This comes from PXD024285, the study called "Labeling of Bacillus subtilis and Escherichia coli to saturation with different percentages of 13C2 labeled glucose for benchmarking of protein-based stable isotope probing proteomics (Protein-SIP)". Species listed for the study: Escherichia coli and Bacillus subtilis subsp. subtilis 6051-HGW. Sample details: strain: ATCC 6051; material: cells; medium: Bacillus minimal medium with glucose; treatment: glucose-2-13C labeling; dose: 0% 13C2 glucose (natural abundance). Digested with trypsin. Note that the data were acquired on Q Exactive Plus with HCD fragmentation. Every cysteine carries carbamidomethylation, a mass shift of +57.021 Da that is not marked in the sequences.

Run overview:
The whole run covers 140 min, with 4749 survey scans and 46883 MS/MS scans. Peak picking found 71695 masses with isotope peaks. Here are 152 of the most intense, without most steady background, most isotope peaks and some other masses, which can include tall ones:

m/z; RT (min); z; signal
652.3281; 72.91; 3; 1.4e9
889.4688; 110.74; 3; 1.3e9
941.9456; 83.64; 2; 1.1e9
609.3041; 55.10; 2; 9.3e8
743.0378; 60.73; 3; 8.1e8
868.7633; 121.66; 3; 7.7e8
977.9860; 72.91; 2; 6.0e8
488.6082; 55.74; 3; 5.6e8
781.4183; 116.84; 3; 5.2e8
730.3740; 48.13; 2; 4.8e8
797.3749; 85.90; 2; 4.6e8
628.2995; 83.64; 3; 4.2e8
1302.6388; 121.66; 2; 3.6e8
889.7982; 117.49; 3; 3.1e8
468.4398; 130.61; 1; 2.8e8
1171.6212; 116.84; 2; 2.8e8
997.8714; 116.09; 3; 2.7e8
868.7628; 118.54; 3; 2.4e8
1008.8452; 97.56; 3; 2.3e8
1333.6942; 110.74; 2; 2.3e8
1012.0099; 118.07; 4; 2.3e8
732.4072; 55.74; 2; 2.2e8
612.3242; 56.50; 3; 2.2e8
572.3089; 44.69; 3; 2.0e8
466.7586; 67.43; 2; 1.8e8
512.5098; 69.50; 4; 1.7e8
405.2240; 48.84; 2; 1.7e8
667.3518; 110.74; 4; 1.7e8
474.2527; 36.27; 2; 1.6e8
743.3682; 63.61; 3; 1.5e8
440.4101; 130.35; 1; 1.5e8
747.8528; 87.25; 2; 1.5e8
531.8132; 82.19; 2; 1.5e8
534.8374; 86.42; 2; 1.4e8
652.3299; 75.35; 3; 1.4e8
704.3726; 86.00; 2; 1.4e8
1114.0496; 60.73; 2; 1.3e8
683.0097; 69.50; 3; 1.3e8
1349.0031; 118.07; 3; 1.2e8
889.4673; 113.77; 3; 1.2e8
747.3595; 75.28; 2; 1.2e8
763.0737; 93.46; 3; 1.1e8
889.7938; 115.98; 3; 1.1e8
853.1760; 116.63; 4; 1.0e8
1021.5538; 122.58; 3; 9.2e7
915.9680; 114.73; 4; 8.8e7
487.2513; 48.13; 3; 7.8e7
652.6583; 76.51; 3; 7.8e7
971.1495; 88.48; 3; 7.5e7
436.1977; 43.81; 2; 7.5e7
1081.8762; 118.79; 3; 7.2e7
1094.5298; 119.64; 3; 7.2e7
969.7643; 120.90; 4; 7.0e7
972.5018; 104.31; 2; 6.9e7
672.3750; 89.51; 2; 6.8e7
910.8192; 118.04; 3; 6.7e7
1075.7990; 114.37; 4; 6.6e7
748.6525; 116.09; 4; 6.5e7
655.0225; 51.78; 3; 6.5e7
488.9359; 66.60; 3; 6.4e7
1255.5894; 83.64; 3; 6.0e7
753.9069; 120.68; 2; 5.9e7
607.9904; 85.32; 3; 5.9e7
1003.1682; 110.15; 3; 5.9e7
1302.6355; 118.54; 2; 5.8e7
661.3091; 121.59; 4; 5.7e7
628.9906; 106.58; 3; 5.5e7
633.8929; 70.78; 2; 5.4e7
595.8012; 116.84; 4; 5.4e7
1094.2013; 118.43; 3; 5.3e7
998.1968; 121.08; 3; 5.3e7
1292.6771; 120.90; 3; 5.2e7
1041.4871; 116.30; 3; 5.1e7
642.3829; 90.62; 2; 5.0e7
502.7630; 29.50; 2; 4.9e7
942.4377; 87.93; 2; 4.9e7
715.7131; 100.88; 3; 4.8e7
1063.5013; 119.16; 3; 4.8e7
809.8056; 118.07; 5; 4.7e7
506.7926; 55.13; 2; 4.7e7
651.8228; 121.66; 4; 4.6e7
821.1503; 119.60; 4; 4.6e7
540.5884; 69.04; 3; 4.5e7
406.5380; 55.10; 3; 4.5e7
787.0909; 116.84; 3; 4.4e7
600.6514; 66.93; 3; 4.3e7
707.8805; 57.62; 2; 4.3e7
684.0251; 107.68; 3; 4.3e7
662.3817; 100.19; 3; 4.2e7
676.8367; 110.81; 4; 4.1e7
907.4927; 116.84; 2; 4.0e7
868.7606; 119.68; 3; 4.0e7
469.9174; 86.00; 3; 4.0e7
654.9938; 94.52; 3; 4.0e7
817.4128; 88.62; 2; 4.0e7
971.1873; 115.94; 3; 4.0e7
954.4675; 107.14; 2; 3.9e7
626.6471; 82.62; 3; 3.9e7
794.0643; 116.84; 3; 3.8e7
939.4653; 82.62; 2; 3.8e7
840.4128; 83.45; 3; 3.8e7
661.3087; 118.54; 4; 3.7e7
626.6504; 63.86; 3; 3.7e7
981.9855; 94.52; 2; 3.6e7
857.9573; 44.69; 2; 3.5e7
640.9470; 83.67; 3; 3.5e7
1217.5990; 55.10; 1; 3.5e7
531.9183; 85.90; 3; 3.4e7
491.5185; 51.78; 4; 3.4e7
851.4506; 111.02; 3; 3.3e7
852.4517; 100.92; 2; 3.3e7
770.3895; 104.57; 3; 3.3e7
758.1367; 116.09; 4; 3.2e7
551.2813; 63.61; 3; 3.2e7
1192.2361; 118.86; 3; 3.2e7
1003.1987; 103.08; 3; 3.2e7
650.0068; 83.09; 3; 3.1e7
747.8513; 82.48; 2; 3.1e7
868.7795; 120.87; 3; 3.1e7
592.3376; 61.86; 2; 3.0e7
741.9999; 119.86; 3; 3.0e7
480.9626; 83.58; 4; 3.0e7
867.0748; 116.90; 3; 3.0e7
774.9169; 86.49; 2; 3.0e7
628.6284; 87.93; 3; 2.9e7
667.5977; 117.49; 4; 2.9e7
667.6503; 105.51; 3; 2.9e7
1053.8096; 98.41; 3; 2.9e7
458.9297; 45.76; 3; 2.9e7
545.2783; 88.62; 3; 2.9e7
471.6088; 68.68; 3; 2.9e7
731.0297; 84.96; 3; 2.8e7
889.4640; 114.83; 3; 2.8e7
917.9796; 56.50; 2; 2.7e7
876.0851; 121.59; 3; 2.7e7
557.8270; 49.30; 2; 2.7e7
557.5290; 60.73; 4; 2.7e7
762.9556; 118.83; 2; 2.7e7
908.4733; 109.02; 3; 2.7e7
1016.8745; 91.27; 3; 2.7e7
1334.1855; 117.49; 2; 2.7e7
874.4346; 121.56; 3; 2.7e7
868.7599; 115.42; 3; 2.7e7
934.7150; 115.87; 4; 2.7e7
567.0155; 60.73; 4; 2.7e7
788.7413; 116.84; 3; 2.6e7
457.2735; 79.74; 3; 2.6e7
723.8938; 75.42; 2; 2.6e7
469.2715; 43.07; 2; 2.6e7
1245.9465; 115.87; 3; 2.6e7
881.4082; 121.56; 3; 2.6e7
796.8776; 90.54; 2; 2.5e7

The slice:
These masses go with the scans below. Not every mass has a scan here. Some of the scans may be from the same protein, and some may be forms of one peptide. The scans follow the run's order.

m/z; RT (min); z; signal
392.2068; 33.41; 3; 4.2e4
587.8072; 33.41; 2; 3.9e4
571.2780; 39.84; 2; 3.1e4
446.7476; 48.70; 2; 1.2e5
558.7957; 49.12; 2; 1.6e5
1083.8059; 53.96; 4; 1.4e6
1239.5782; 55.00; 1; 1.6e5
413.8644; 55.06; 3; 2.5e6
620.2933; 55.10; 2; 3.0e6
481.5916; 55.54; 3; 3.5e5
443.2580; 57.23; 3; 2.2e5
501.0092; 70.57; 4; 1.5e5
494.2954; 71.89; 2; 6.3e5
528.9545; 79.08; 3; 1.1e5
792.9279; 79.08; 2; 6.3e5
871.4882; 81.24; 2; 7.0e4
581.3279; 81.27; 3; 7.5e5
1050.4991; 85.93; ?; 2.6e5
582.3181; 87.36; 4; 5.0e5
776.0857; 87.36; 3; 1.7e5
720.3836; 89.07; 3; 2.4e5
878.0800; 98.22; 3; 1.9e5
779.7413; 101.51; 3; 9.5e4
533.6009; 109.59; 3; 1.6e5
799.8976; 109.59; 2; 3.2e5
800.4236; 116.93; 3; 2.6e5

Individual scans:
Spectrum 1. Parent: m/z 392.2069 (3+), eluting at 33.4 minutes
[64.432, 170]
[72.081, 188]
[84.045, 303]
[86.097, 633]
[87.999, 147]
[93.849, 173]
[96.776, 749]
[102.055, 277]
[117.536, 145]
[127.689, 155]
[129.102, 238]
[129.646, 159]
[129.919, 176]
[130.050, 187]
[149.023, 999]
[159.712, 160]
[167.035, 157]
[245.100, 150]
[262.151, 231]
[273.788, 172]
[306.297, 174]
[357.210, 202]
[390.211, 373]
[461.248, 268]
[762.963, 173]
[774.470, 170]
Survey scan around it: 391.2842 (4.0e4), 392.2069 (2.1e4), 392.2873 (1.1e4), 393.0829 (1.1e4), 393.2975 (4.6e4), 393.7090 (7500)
Hits:
* LKDVEEAQSR 0.90
Peak labels:
  262.151 y2
  390.211 y3
  461.248 y4
  357.210 b3
  72.081 V immonium
  84.045 E-H2O immonium
  86.097 L/I immonium
  102.055 E immonium

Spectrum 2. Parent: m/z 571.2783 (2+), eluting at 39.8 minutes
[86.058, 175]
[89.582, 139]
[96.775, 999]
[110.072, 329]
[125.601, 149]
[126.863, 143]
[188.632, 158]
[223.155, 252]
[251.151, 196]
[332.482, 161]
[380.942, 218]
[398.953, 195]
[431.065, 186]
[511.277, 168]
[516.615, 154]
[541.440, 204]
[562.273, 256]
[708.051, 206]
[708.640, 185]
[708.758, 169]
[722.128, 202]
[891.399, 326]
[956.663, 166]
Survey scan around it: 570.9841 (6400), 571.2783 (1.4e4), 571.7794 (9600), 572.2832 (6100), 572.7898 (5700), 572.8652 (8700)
Hits:
* HLTDEEIER 0.60
* none of these 0.40
Peak labels:
  891.399 y7
  251.151 b2
  223.155 a2
  562.273 prec-H2O^2+
  110.072 H immonium

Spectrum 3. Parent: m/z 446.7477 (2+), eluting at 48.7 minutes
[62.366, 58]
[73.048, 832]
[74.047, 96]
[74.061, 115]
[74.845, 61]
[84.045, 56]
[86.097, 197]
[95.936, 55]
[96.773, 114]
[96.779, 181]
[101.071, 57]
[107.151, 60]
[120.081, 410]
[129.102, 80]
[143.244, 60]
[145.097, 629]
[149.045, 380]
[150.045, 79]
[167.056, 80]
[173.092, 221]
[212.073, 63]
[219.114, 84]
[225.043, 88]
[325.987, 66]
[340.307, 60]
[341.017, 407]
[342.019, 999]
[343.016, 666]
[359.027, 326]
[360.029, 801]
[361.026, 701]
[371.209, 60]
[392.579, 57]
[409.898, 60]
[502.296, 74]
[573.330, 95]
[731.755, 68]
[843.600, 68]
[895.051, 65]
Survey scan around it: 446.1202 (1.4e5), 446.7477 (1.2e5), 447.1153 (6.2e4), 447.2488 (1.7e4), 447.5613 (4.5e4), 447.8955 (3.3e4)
Hits:
* TAFALQNK 0.90
Peak labels:
  502.296 y4
  573.330 y5
  173.092 b2
  129.102 y1-H2O
  74.061 a1
  145.097 a2
  84.045 Q-NH3 immonium
  86.097 L/I immonium
  101.071 Q immonium
  120.081 F immonium

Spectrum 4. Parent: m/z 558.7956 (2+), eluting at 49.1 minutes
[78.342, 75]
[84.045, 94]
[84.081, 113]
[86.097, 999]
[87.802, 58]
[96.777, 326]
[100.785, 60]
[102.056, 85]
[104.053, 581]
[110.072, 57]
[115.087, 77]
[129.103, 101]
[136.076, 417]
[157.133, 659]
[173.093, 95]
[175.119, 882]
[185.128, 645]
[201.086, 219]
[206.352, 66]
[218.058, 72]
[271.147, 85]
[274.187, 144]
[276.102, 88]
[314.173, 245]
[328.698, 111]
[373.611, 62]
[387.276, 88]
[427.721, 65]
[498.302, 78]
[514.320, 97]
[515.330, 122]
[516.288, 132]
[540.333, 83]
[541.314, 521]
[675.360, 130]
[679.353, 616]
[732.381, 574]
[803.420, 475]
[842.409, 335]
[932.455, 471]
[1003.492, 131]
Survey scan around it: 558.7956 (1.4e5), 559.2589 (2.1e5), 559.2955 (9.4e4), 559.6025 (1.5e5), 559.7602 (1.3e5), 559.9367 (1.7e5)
Hits:
* LAEAGCQIVR 0.99
Peak labels:
  175.119 y1
  274.187 y2
  387.276 y3
  515.330 y4
  675.360 y5
  732.381 y6
  803.420 y7
  932.455 y8
  1003.492 y9
  185.128 b2
  314.173 b3
  498.302 y4-NH3
  157.133 a2
  173.093 internal-AE-CO
  201.086 internal-AE
  218.058 internal-GC
  84.045 E-H2O immonium
  86.097 L/I immonium
  102.056 E immonium

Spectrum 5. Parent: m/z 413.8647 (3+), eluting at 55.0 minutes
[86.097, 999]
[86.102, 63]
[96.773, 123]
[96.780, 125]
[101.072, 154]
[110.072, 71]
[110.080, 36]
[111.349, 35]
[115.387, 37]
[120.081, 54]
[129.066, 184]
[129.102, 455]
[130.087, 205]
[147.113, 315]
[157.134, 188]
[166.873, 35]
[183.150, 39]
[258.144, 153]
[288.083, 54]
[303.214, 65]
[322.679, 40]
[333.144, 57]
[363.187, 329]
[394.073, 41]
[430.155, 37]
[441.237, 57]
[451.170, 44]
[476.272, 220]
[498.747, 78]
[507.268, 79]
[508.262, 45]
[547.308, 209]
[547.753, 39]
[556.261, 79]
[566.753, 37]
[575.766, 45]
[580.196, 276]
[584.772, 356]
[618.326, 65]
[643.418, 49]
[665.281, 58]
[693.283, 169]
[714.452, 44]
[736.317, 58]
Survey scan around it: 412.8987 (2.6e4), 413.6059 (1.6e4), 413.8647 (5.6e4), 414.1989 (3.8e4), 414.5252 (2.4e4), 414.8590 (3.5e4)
Hits:
* QDDRICAYAK 0.99
Peak labels:
  147.113 y1
  363.187 y6^2+
  441.237 y7^2+
  498.747 y8^2+
  556.261 y9^2+
  129.102 y1-H2O
  130.087 y1-NH3
  547.753 y9-NH3^2+
  101.072 a1
  86.097 L/I immonium

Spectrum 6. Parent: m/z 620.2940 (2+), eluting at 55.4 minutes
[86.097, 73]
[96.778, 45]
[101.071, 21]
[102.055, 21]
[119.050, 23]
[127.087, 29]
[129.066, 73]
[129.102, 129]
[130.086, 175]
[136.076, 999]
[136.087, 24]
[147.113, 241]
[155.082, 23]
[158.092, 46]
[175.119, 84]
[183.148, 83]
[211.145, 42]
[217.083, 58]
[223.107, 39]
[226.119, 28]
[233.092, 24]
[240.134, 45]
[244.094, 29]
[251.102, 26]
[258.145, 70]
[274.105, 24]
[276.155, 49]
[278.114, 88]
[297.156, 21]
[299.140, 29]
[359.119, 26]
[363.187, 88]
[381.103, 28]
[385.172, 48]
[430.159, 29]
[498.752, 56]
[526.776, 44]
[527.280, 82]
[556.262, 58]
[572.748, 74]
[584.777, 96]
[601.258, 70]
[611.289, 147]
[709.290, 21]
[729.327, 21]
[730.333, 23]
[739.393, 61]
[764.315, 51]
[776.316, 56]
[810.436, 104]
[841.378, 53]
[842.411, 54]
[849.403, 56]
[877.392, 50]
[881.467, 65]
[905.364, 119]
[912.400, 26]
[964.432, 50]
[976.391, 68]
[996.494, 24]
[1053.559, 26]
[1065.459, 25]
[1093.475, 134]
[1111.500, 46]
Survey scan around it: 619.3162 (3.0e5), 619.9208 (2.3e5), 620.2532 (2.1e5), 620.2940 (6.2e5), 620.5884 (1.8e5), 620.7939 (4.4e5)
Same neutral mass as scan 5, in a different charge state and at about the same time. Shared peaks include scan 5's y1, y6^2+, y8^2+ and y9^2+.
Hits:
* QDDRICAYAK 0.95
Peak labels:
  147.113 y1
  363.187 y6^2+
  881.467 y7
  996.494 y8
  498.752 y8^2+
  556.262 y9^2+
  244.094 b2
  359.119 b3
  1093.475 b9
  129.102 y1-H2O
  130.086 y1-NH3
  101.071 a1
  611.289 prec-H2O^2+
  86.097 L/I immonium
  136.076 Y immonium

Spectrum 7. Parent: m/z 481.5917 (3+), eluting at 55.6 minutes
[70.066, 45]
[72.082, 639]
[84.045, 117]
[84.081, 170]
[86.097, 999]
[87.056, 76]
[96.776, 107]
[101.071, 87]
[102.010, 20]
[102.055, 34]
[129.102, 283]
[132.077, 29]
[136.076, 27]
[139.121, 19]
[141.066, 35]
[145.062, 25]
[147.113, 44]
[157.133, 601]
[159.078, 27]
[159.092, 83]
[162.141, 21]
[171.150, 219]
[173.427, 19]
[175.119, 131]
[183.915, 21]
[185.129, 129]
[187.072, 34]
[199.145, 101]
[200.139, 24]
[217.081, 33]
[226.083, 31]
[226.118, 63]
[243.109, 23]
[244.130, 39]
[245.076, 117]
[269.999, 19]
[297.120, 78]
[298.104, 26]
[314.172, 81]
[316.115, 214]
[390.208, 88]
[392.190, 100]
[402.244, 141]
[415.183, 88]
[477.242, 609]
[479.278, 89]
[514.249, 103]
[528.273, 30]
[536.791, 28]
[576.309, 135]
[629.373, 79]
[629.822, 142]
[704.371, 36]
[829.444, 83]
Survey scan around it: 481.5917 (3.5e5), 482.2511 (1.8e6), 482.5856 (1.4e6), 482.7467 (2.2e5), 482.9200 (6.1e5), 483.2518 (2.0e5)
Hits:
* ALGEDKAENILNR 0.99
Peak labels:
  175.119 y1
  402.244 y3
  629.373 y5
  829.444 y7
  479.278 y8^2+
  536.791 y9^2+
  629.822 y11^2+
  185.129 b2
  528.273 y9-NH3^2+
  157.133 a2
  415.183 internal-LGED
  84.045 E-H2O immonium
  84.081 K-NH3 immonium
  86.097 L/I immonium
  87.056 N immonium
  102.055 E immonium

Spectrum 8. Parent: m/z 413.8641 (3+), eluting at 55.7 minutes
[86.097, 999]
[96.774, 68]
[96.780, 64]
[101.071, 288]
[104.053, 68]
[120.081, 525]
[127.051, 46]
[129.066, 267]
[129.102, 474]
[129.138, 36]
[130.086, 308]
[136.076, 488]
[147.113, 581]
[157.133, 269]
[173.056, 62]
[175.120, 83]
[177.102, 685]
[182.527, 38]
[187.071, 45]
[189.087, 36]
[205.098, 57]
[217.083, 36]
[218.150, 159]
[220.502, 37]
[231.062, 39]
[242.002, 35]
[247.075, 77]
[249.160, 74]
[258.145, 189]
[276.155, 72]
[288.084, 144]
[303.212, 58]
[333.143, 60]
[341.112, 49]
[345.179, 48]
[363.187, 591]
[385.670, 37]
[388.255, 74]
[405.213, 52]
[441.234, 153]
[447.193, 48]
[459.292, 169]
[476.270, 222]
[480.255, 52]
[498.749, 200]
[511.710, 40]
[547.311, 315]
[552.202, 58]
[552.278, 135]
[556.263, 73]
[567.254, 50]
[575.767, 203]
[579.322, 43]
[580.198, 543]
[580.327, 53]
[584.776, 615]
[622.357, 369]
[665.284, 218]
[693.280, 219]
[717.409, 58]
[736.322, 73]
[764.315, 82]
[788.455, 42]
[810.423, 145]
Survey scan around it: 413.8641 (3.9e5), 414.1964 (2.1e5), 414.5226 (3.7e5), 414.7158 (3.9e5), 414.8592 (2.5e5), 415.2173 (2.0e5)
The same precursor as scan 5. The peaks in common include scan 5's y1, y6^2+, y7^2+, y8^2+ and y9^2+.
Hits:
* QDDRICAYAK 0.99
Peak labels:
  147.113 y1
  218.150 y2
  363.187 y6^2+
  441.234 y7^2+
  498.749 y8^2+
  556.263 y9^2+
  129.102 y1-H2O
  130.086 y1-NH3
  341.112 b3-H2O
  385.670 b6-H2O^2+
  101.071 a1
  86.097 L/I immonium
  136.076 Y immonium

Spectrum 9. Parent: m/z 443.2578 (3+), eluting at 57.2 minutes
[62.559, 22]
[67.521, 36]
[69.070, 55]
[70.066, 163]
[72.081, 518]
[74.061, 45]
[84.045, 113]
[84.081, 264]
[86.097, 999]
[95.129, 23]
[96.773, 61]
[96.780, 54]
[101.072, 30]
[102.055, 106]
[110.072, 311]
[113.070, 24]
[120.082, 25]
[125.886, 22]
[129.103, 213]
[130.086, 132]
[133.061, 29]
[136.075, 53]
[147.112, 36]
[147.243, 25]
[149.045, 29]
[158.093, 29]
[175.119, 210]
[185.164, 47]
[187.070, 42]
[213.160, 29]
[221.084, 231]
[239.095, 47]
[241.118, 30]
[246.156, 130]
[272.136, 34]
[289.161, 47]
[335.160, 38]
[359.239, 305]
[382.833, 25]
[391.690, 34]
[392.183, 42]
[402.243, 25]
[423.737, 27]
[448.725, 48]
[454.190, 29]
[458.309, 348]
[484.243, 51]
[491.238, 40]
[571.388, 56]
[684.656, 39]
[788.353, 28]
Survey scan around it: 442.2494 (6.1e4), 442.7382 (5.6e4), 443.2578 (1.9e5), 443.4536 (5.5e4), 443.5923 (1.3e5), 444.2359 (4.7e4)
Hits:
* KLEEAGEIVIAR 0.90
Peak labels:
  175.119 y1
  246.156 y2
  359.239 y3
  458.309 y4
  571.388 y5
  158.093 y1-NH3
  185.164 internal-IV-CO
  187.070 internal-GE
  213.160 internal-IV
  72.081 V immonium
  84.045 E-H2O immonium
  84.081 K-NH3 immonium
  86.097 L/I immonium
  102.055 E immonium

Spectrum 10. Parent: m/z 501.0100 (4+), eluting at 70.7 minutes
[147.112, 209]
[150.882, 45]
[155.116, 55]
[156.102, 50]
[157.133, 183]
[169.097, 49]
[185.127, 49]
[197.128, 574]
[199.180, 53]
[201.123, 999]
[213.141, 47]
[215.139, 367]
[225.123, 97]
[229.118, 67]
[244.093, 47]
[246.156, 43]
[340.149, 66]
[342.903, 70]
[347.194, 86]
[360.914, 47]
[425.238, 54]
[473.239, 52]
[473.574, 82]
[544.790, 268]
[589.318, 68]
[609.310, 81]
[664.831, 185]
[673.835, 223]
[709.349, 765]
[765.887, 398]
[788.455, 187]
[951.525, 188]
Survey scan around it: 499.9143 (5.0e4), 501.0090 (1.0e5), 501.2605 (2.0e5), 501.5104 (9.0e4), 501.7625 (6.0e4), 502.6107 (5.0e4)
Hits:
* EIDILAEEHYAKLEAEK 0.99
Peak labels:
  147.112 y1
  347.194 y3
  589.318 y5
  788.455 y7
  951.525 y8
  544.790 y9^2+
  609.310 y10^2+
  673.835 y11^2+
  709.349 y12^2+
  473.239 y12^3+
  765.887 y13^2+
  664.831 y11-H2O^2+
  225.123 b2-H2O
  340.149 b3-H2O
  215.139 a2
  157.133 internal-LA-CO
  185.127 internal-LA
  201.123 internal-ID-CO
  229.118 internal-ID
  473.574 y12^3+ isotope

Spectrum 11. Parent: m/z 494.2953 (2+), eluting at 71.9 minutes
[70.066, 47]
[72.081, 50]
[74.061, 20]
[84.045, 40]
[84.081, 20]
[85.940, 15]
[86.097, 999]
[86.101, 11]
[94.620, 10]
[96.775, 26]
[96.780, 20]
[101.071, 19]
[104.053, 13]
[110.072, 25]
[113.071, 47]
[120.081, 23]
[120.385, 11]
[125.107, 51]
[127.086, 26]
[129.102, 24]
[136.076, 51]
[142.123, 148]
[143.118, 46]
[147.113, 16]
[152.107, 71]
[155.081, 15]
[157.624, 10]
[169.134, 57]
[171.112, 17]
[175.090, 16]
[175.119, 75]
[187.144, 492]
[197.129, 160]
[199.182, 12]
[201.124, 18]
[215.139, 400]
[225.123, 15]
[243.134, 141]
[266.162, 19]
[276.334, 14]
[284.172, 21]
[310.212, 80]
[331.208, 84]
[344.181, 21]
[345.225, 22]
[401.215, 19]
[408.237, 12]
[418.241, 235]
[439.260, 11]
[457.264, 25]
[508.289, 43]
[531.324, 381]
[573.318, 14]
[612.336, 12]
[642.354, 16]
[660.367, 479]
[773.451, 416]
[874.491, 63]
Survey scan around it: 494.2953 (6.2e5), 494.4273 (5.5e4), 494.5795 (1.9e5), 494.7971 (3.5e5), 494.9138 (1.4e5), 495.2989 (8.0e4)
Hits:
* LTLEISGVR 0.99
Peak labels:
  175.119 y1
  331.208 y3
  418.241 y4
  531.324 y5
  266.162 y5^2+
  660.367 y6
  773.451 y7
  874.491 y8
  215.139 b2
  457.264 b4
  401.215 y4-NH3
  642.354 y6-H2O
  197.129 b2-H2O
  310.212 b3-H2O
  187.144 a2
  201.124 internal-IS
  225.123 internal-LE-H2O
  243.134 internal-LE
  344.181 internal-TLE
  72.081 V immonium
  74.061 T immonium
  84.045 E-H2O immonium
  86.097 L/I immonium

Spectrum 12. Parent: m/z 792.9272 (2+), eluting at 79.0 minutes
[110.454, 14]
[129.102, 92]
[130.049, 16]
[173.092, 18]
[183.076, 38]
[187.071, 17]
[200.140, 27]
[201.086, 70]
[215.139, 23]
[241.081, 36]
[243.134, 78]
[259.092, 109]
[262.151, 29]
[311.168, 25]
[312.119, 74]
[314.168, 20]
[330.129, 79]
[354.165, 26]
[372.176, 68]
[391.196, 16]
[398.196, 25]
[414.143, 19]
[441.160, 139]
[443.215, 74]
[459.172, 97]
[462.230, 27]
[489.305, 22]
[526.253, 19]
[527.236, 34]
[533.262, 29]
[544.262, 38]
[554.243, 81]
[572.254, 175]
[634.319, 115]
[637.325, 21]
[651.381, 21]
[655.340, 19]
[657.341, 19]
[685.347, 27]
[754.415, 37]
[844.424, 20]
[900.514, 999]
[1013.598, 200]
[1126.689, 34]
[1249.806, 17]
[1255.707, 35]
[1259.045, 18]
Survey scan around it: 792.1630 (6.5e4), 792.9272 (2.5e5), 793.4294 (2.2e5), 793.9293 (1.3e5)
Hits:
* EAEELIPNVTTAAVK 0.90
Peak labels:
  489.305 y5
  900.514 y9
  1013.598 y10
  1126.689 y11
  1255.707 y12
  201.086 b2
  330.129 b3
  459.172 b4
  572.254 b5
  685.347 b6
  129.102 y1-H2O
  183.076 b2-H2O
  312.119 b3-H2O
  441.160 b4-H2O
  554.243 b5-H2O
  173.092 a2
  544.262 a5
  657.341 a6
  215.139 internal-EL-CO
  241.081 internal-EE-H2O
  243.134 internal-EL
  259.092 internal-EE
  311.168 internal-PNV
  354.165 internal-EEL-H2O
  372.176 internal-EEL
  443.215 internal-AEEL

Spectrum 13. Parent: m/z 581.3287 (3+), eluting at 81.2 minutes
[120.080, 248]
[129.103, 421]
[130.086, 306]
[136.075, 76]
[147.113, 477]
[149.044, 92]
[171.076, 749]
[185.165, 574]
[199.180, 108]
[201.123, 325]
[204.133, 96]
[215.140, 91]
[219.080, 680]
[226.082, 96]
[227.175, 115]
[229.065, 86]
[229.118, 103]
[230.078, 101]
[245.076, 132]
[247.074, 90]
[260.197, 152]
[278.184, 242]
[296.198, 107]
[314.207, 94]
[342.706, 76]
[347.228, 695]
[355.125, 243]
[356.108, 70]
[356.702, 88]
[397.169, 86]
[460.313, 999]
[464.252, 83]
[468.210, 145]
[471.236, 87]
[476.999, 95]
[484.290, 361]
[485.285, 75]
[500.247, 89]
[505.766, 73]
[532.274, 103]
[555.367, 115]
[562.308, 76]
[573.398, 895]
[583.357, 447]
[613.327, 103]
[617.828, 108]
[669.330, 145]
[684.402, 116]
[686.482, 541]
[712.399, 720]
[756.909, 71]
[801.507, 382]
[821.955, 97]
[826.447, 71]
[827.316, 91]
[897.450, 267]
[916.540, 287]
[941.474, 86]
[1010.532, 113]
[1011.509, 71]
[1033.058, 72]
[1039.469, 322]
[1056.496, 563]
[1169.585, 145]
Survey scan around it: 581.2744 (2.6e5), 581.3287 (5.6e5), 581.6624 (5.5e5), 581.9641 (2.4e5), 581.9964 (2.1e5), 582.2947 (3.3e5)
Hits:
* VIRDVENDDLLLSLK 0.99
Peak labels:
  147.113 y1
  260.197 y2
  347.228 y3
  460.313 y4
  573.398 y5
  686.482 y6
  801.507 y7
  916.540 y8
  821.955 y14^2+
  484.290 b4
  583.357 b5
  712.399 b6
  356.702 b6^2+
  826.447 b7
  941.474 b8
  471.236 b8^2+
  1056.496 b9
  1169.585 b10
  129.103 y1-H2O
  130.086 y1-NH3
  756.909 y13-NH3^2+
  1039.469 b9-NH3
  185.165 a2
  684.402 a6
  199.180 internal-LL-CO
  201.123 internal-LS
  227.175 internal-LL
  229.118 internal-VE
  230.078 internal-ND
  296.198 internal-LLS-H2O
  314.207 internal-LLS
  500.247 internal-RDVE

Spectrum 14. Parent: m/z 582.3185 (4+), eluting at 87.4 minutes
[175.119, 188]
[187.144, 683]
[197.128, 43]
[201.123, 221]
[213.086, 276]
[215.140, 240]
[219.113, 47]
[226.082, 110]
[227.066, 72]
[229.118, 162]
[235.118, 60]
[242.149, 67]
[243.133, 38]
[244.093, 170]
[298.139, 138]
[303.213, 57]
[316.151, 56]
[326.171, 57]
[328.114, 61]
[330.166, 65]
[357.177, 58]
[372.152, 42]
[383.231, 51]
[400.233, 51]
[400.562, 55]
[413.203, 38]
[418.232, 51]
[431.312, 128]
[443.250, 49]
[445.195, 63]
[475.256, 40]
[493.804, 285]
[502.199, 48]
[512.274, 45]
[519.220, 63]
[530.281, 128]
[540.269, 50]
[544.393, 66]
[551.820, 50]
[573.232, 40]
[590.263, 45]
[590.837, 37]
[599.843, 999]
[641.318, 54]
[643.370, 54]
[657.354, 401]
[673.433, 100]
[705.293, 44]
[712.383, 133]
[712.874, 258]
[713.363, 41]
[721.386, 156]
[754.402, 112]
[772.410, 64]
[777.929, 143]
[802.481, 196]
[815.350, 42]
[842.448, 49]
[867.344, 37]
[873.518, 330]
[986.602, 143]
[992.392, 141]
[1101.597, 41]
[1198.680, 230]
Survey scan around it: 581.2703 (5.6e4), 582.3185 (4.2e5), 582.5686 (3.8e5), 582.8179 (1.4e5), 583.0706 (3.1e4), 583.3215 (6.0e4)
Hits:
* TILDSLEIQDPDLAEEIKKR 0.99
Peak labels:
  175.119 y1
  303.213 y2
  431.312 y3
  544.393 y4
  673.433 y5
  802.481 y6
  873.518 y7
  986.602 y8
  493.804 y8^2+
  1198.680 y10
  599.843 y10^2+
  400.233 y10^3+
  657.354 y11^2+
  721.386 y12^2+
  777.929 y13^2+
  842.448 y14^2+
  215.140 b2
  443.250 b4
  530.281 b5
  643.370 b6
  772.410 b7
  590.837 y10-H2O^2+
  712.383 y12-H2O^2+
  712.874 y12-NH3^2+
  197.128 b2-H2O
  512.274 b5-H2O
  754.402 b7-H2O
  187.144 a2
  201.123 internal-SL
  213.086 internal-DP
  229.118 internal-LD
  242.149 internal-IQ
  243.133 internal-LE
  244.093 internal-QD
  298.139 internal-LDS-H2O
  316.151 internal-LDS
  326.171 internal-PDL
  328.114 internal-DPD
  330.166 internal-SLE
  357.177 internal-IQD
  445.195 internal-DSLE

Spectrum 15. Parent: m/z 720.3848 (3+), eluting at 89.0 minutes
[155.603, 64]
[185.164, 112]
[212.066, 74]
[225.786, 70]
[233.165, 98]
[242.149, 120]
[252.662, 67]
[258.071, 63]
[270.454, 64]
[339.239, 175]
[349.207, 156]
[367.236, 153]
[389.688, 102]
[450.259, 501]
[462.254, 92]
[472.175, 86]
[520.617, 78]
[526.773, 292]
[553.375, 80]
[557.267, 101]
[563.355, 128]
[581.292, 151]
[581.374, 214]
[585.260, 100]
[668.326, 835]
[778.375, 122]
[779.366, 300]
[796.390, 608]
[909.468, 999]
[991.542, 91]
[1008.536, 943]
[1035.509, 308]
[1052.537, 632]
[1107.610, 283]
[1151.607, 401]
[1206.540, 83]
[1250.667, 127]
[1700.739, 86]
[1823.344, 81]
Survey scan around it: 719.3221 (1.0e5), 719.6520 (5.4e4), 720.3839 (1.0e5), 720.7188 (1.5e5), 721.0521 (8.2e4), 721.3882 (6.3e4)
Hits:
* VGPLTIGGNNEVVIQSMTTTK 0.99
Peak labels:
  349.207 y3
  450.259 y4
  581.292 y5
  668.326 y6
  796.390 y7
  909.468 y8
  1008.536 y9
  1107.610 y10
  367.236 b4
  581.374 b6
  1052.537 b11
  1151.607 b12
  1250.667 b13
  778.375 y7-H2O
  779.366 y7-NH3
  389.688 y7-H2O^2+
  563.355 b6-H2O
  1035.509 b11-NH3
  339.239 a4
  553.375 a6
  242.149 internal-IQ

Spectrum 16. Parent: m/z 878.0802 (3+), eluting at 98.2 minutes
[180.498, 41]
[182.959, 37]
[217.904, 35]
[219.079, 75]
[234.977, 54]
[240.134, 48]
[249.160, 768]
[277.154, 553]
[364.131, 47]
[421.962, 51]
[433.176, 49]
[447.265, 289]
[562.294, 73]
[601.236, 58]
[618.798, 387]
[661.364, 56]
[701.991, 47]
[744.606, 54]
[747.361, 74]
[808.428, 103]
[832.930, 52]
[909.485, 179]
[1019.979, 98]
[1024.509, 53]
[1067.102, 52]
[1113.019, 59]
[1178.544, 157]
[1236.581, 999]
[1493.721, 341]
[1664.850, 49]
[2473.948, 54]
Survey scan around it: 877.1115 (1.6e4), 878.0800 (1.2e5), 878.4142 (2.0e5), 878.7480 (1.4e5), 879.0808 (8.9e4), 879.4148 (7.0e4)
Hits:
* LYMSVDMEGISGLPDDTFVDSGKR 0.99
Peak labels:
  447.265 y4
  562.294 y5
  661.364 y6
  808.428 y7
  909.485 y8
  1024.509 y9
  1236.581 y11
  618.798 y11^2+
  747.361 y14^2+
  1019.979 y19^2+
  1113.019 y21^2+
  1178.544 y22^2+
  277.154 b2
  1493.721 b14
  249.160 a2
  219.079 internal-MS
  433.176 internal-MSVD

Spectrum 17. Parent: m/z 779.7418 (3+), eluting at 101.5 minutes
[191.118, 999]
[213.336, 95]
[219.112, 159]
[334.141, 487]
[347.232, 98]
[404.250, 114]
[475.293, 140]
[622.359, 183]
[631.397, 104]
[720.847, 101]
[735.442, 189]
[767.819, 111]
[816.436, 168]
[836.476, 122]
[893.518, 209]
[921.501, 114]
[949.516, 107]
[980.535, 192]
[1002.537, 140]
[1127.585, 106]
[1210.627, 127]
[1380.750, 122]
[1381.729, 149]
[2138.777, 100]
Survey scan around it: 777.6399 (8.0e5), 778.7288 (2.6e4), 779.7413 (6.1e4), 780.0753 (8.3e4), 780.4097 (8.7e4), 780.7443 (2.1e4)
Hits:
* AFDYPLHLGITESGTLFAGTVK 0.99
Peak labels:
  347.232 y3
  404.250 y4
  475.293 y5
  622.359 y6
  735.442 y7
  836.476 y8
  893.518 y9
  980.535 y10
  1210.627 y12
  1380.750 y14
  1002.537 y19^2+
  219.112 b2
  334.141 b3
  1127.585 b10
  191.118 a2
  631.397 internal-PLHLGI

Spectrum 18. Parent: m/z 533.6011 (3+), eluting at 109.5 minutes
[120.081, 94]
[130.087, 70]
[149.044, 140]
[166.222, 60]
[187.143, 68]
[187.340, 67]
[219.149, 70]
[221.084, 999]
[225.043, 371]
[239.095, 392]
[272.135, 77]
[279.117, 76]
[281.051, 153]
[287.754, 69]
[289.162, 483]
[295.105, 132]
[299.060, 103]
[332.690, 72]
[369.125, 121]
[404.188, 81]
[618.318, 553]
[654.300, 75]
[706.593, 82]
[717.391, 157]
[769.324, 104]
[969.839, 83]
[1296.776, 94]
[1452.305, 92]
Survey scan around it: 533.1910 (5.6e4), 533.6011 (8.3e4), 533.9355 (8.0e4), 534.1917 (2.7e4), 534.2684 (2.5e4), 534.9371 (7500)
Hits:
* MFVFEDIVTLDNR 0.99
Peak labels:
  289.162 y2
  404.188 y3
  618.318 y5
  717.391 y6
  279.117 b2
  654.300 b5
  769.324 b6
  272.135 y2-NH3
  120.081 F immonium

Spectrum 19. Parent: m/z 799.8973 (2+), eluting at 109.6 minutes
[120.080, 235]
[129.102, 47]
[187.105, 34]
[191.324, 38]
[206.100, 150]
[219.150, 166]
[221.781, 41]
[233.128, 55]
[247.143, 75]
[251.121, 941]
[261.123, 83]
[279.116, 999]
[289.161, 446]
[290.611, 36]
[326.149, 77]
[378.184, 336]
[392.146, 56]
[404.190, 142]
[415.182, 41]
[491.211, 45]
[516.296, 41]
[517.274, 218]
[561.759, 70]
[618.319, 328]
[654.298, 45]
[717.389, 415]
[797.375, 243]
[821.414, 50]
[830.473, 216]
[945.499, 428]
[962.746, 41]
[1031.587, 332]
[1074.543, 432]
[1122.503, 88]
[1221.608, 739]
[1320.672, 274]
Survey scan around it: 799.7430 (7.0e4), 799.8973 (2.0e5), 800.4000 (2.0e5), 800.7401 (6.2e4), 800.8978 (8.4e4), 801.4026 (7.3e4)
The same neutral mass as scan 18, in a different charge state and at about the same time. The peaks in common include scan 18's b2, b5, y2, y3, y5 and y6.
Hits:
* MFVFEDIVTLDNR 0.99
Peak labels:
  289.161 y2
  404.190 y3
  517.274 y4
  618.319 y5
  717.389 y6
  830.473 y7
  945.499 y8
  1074.543 y9
  1221.608 y10
  1320.672 y11
  279.116 b2
  378.184 b3
  654.298 b5
  251.121 a2
  219.150 internal-FV-CO
  247.143 internal-FV
  392.146 internal-FED
  491.211 internal-VFED
  120.080 F immonium

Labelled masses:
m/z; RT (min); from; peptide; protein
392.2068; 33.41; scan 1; LKDVEEAQSR; fliG
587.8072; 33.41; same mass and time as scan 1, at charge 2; LKDVEEAQSR; fliG
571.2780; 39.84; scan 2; HLTDEEIER (uncertain); fliG, if the peptide is right
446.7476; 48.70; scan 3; TAFALQNK; dppA
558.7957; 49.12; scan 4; LAEAGCQIVR; ispG
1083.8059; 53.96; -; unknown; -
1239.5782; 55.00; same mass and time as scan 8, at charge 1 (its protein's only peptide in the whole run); QDDRICAYAK; mycB (rests on one peptide)
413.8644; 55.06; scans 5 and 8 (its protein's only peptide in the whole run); QDDRICAYAK; mycB (rests on one peptide)
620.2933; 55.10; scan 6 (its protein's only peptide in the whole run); QDDRICAYAK; mycB (rests on one peptide)
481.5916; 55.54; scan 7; ALGEDKAENILNR; fliG
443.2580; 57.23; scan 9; KLEEAGEIVIAR; fliG
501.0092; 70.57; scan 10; EIDILAEEHYAKLEAEK; ispG
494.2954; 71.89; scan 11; LTLEISGVR; fliG
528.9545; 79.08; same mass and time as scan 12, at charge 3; EAEELIPNVTTAAVK; dppA
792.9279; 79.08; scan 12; EAEELIPNVTTAAVK; dppA
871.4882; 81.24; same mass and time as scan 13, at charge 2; VIRDVENDDLLLSLK; fliG
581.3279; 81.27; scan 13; VIRDVENDDLLLSLK; fliG
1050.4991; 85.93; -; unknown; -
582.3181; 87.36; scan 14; TILDSLEIQDPDLAEEIKKR; fliG
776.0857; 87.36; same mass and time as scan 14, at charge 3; TILDSLEIQDPDLAEEIKKR; fliG
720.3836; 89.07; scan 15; VGPLTIGGNNEVVIQSMTTTK; ispG
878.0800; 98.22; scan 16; LYMSVDMEGISGLPDDTFVDSGKR; dppA
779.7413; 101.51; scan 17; AFDYPLHLGITESGTLFAGTVK; ispG
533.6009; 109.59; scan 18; MFVFEDIVTLDNR; fliG
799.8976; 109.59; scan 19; MFVFEDIVTLDNR; fliG
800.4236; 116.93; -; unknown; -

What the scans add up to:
- Scans 1, 7, 9, 11, 13, 14, 18 and 19: 7 peptides of Flagellar motor switch protein FliG (fliG, P23448). These scans cover residues 42-50, 89-101, 218-250, 255-269, 303-312 and 319-330 of its 338 residues. Scan 2 may belong here too.
- Scans 3, 12 and 16: 3 peptides of D-aminopeptidase (dppA, P26902). These scans cover residues 3-26, 160-174 and 198-205 of its 274 residues.
- Scans 4, 10, 15 and 17: 4 peptides of 4-hydroxy-3-methylbut-2-en-1-yl diphosphate synthase (flavodoxin) (ispG, P54482). These scans cover residues 17-37, 51-60, 198-219 and 351-367 of its 377 residues.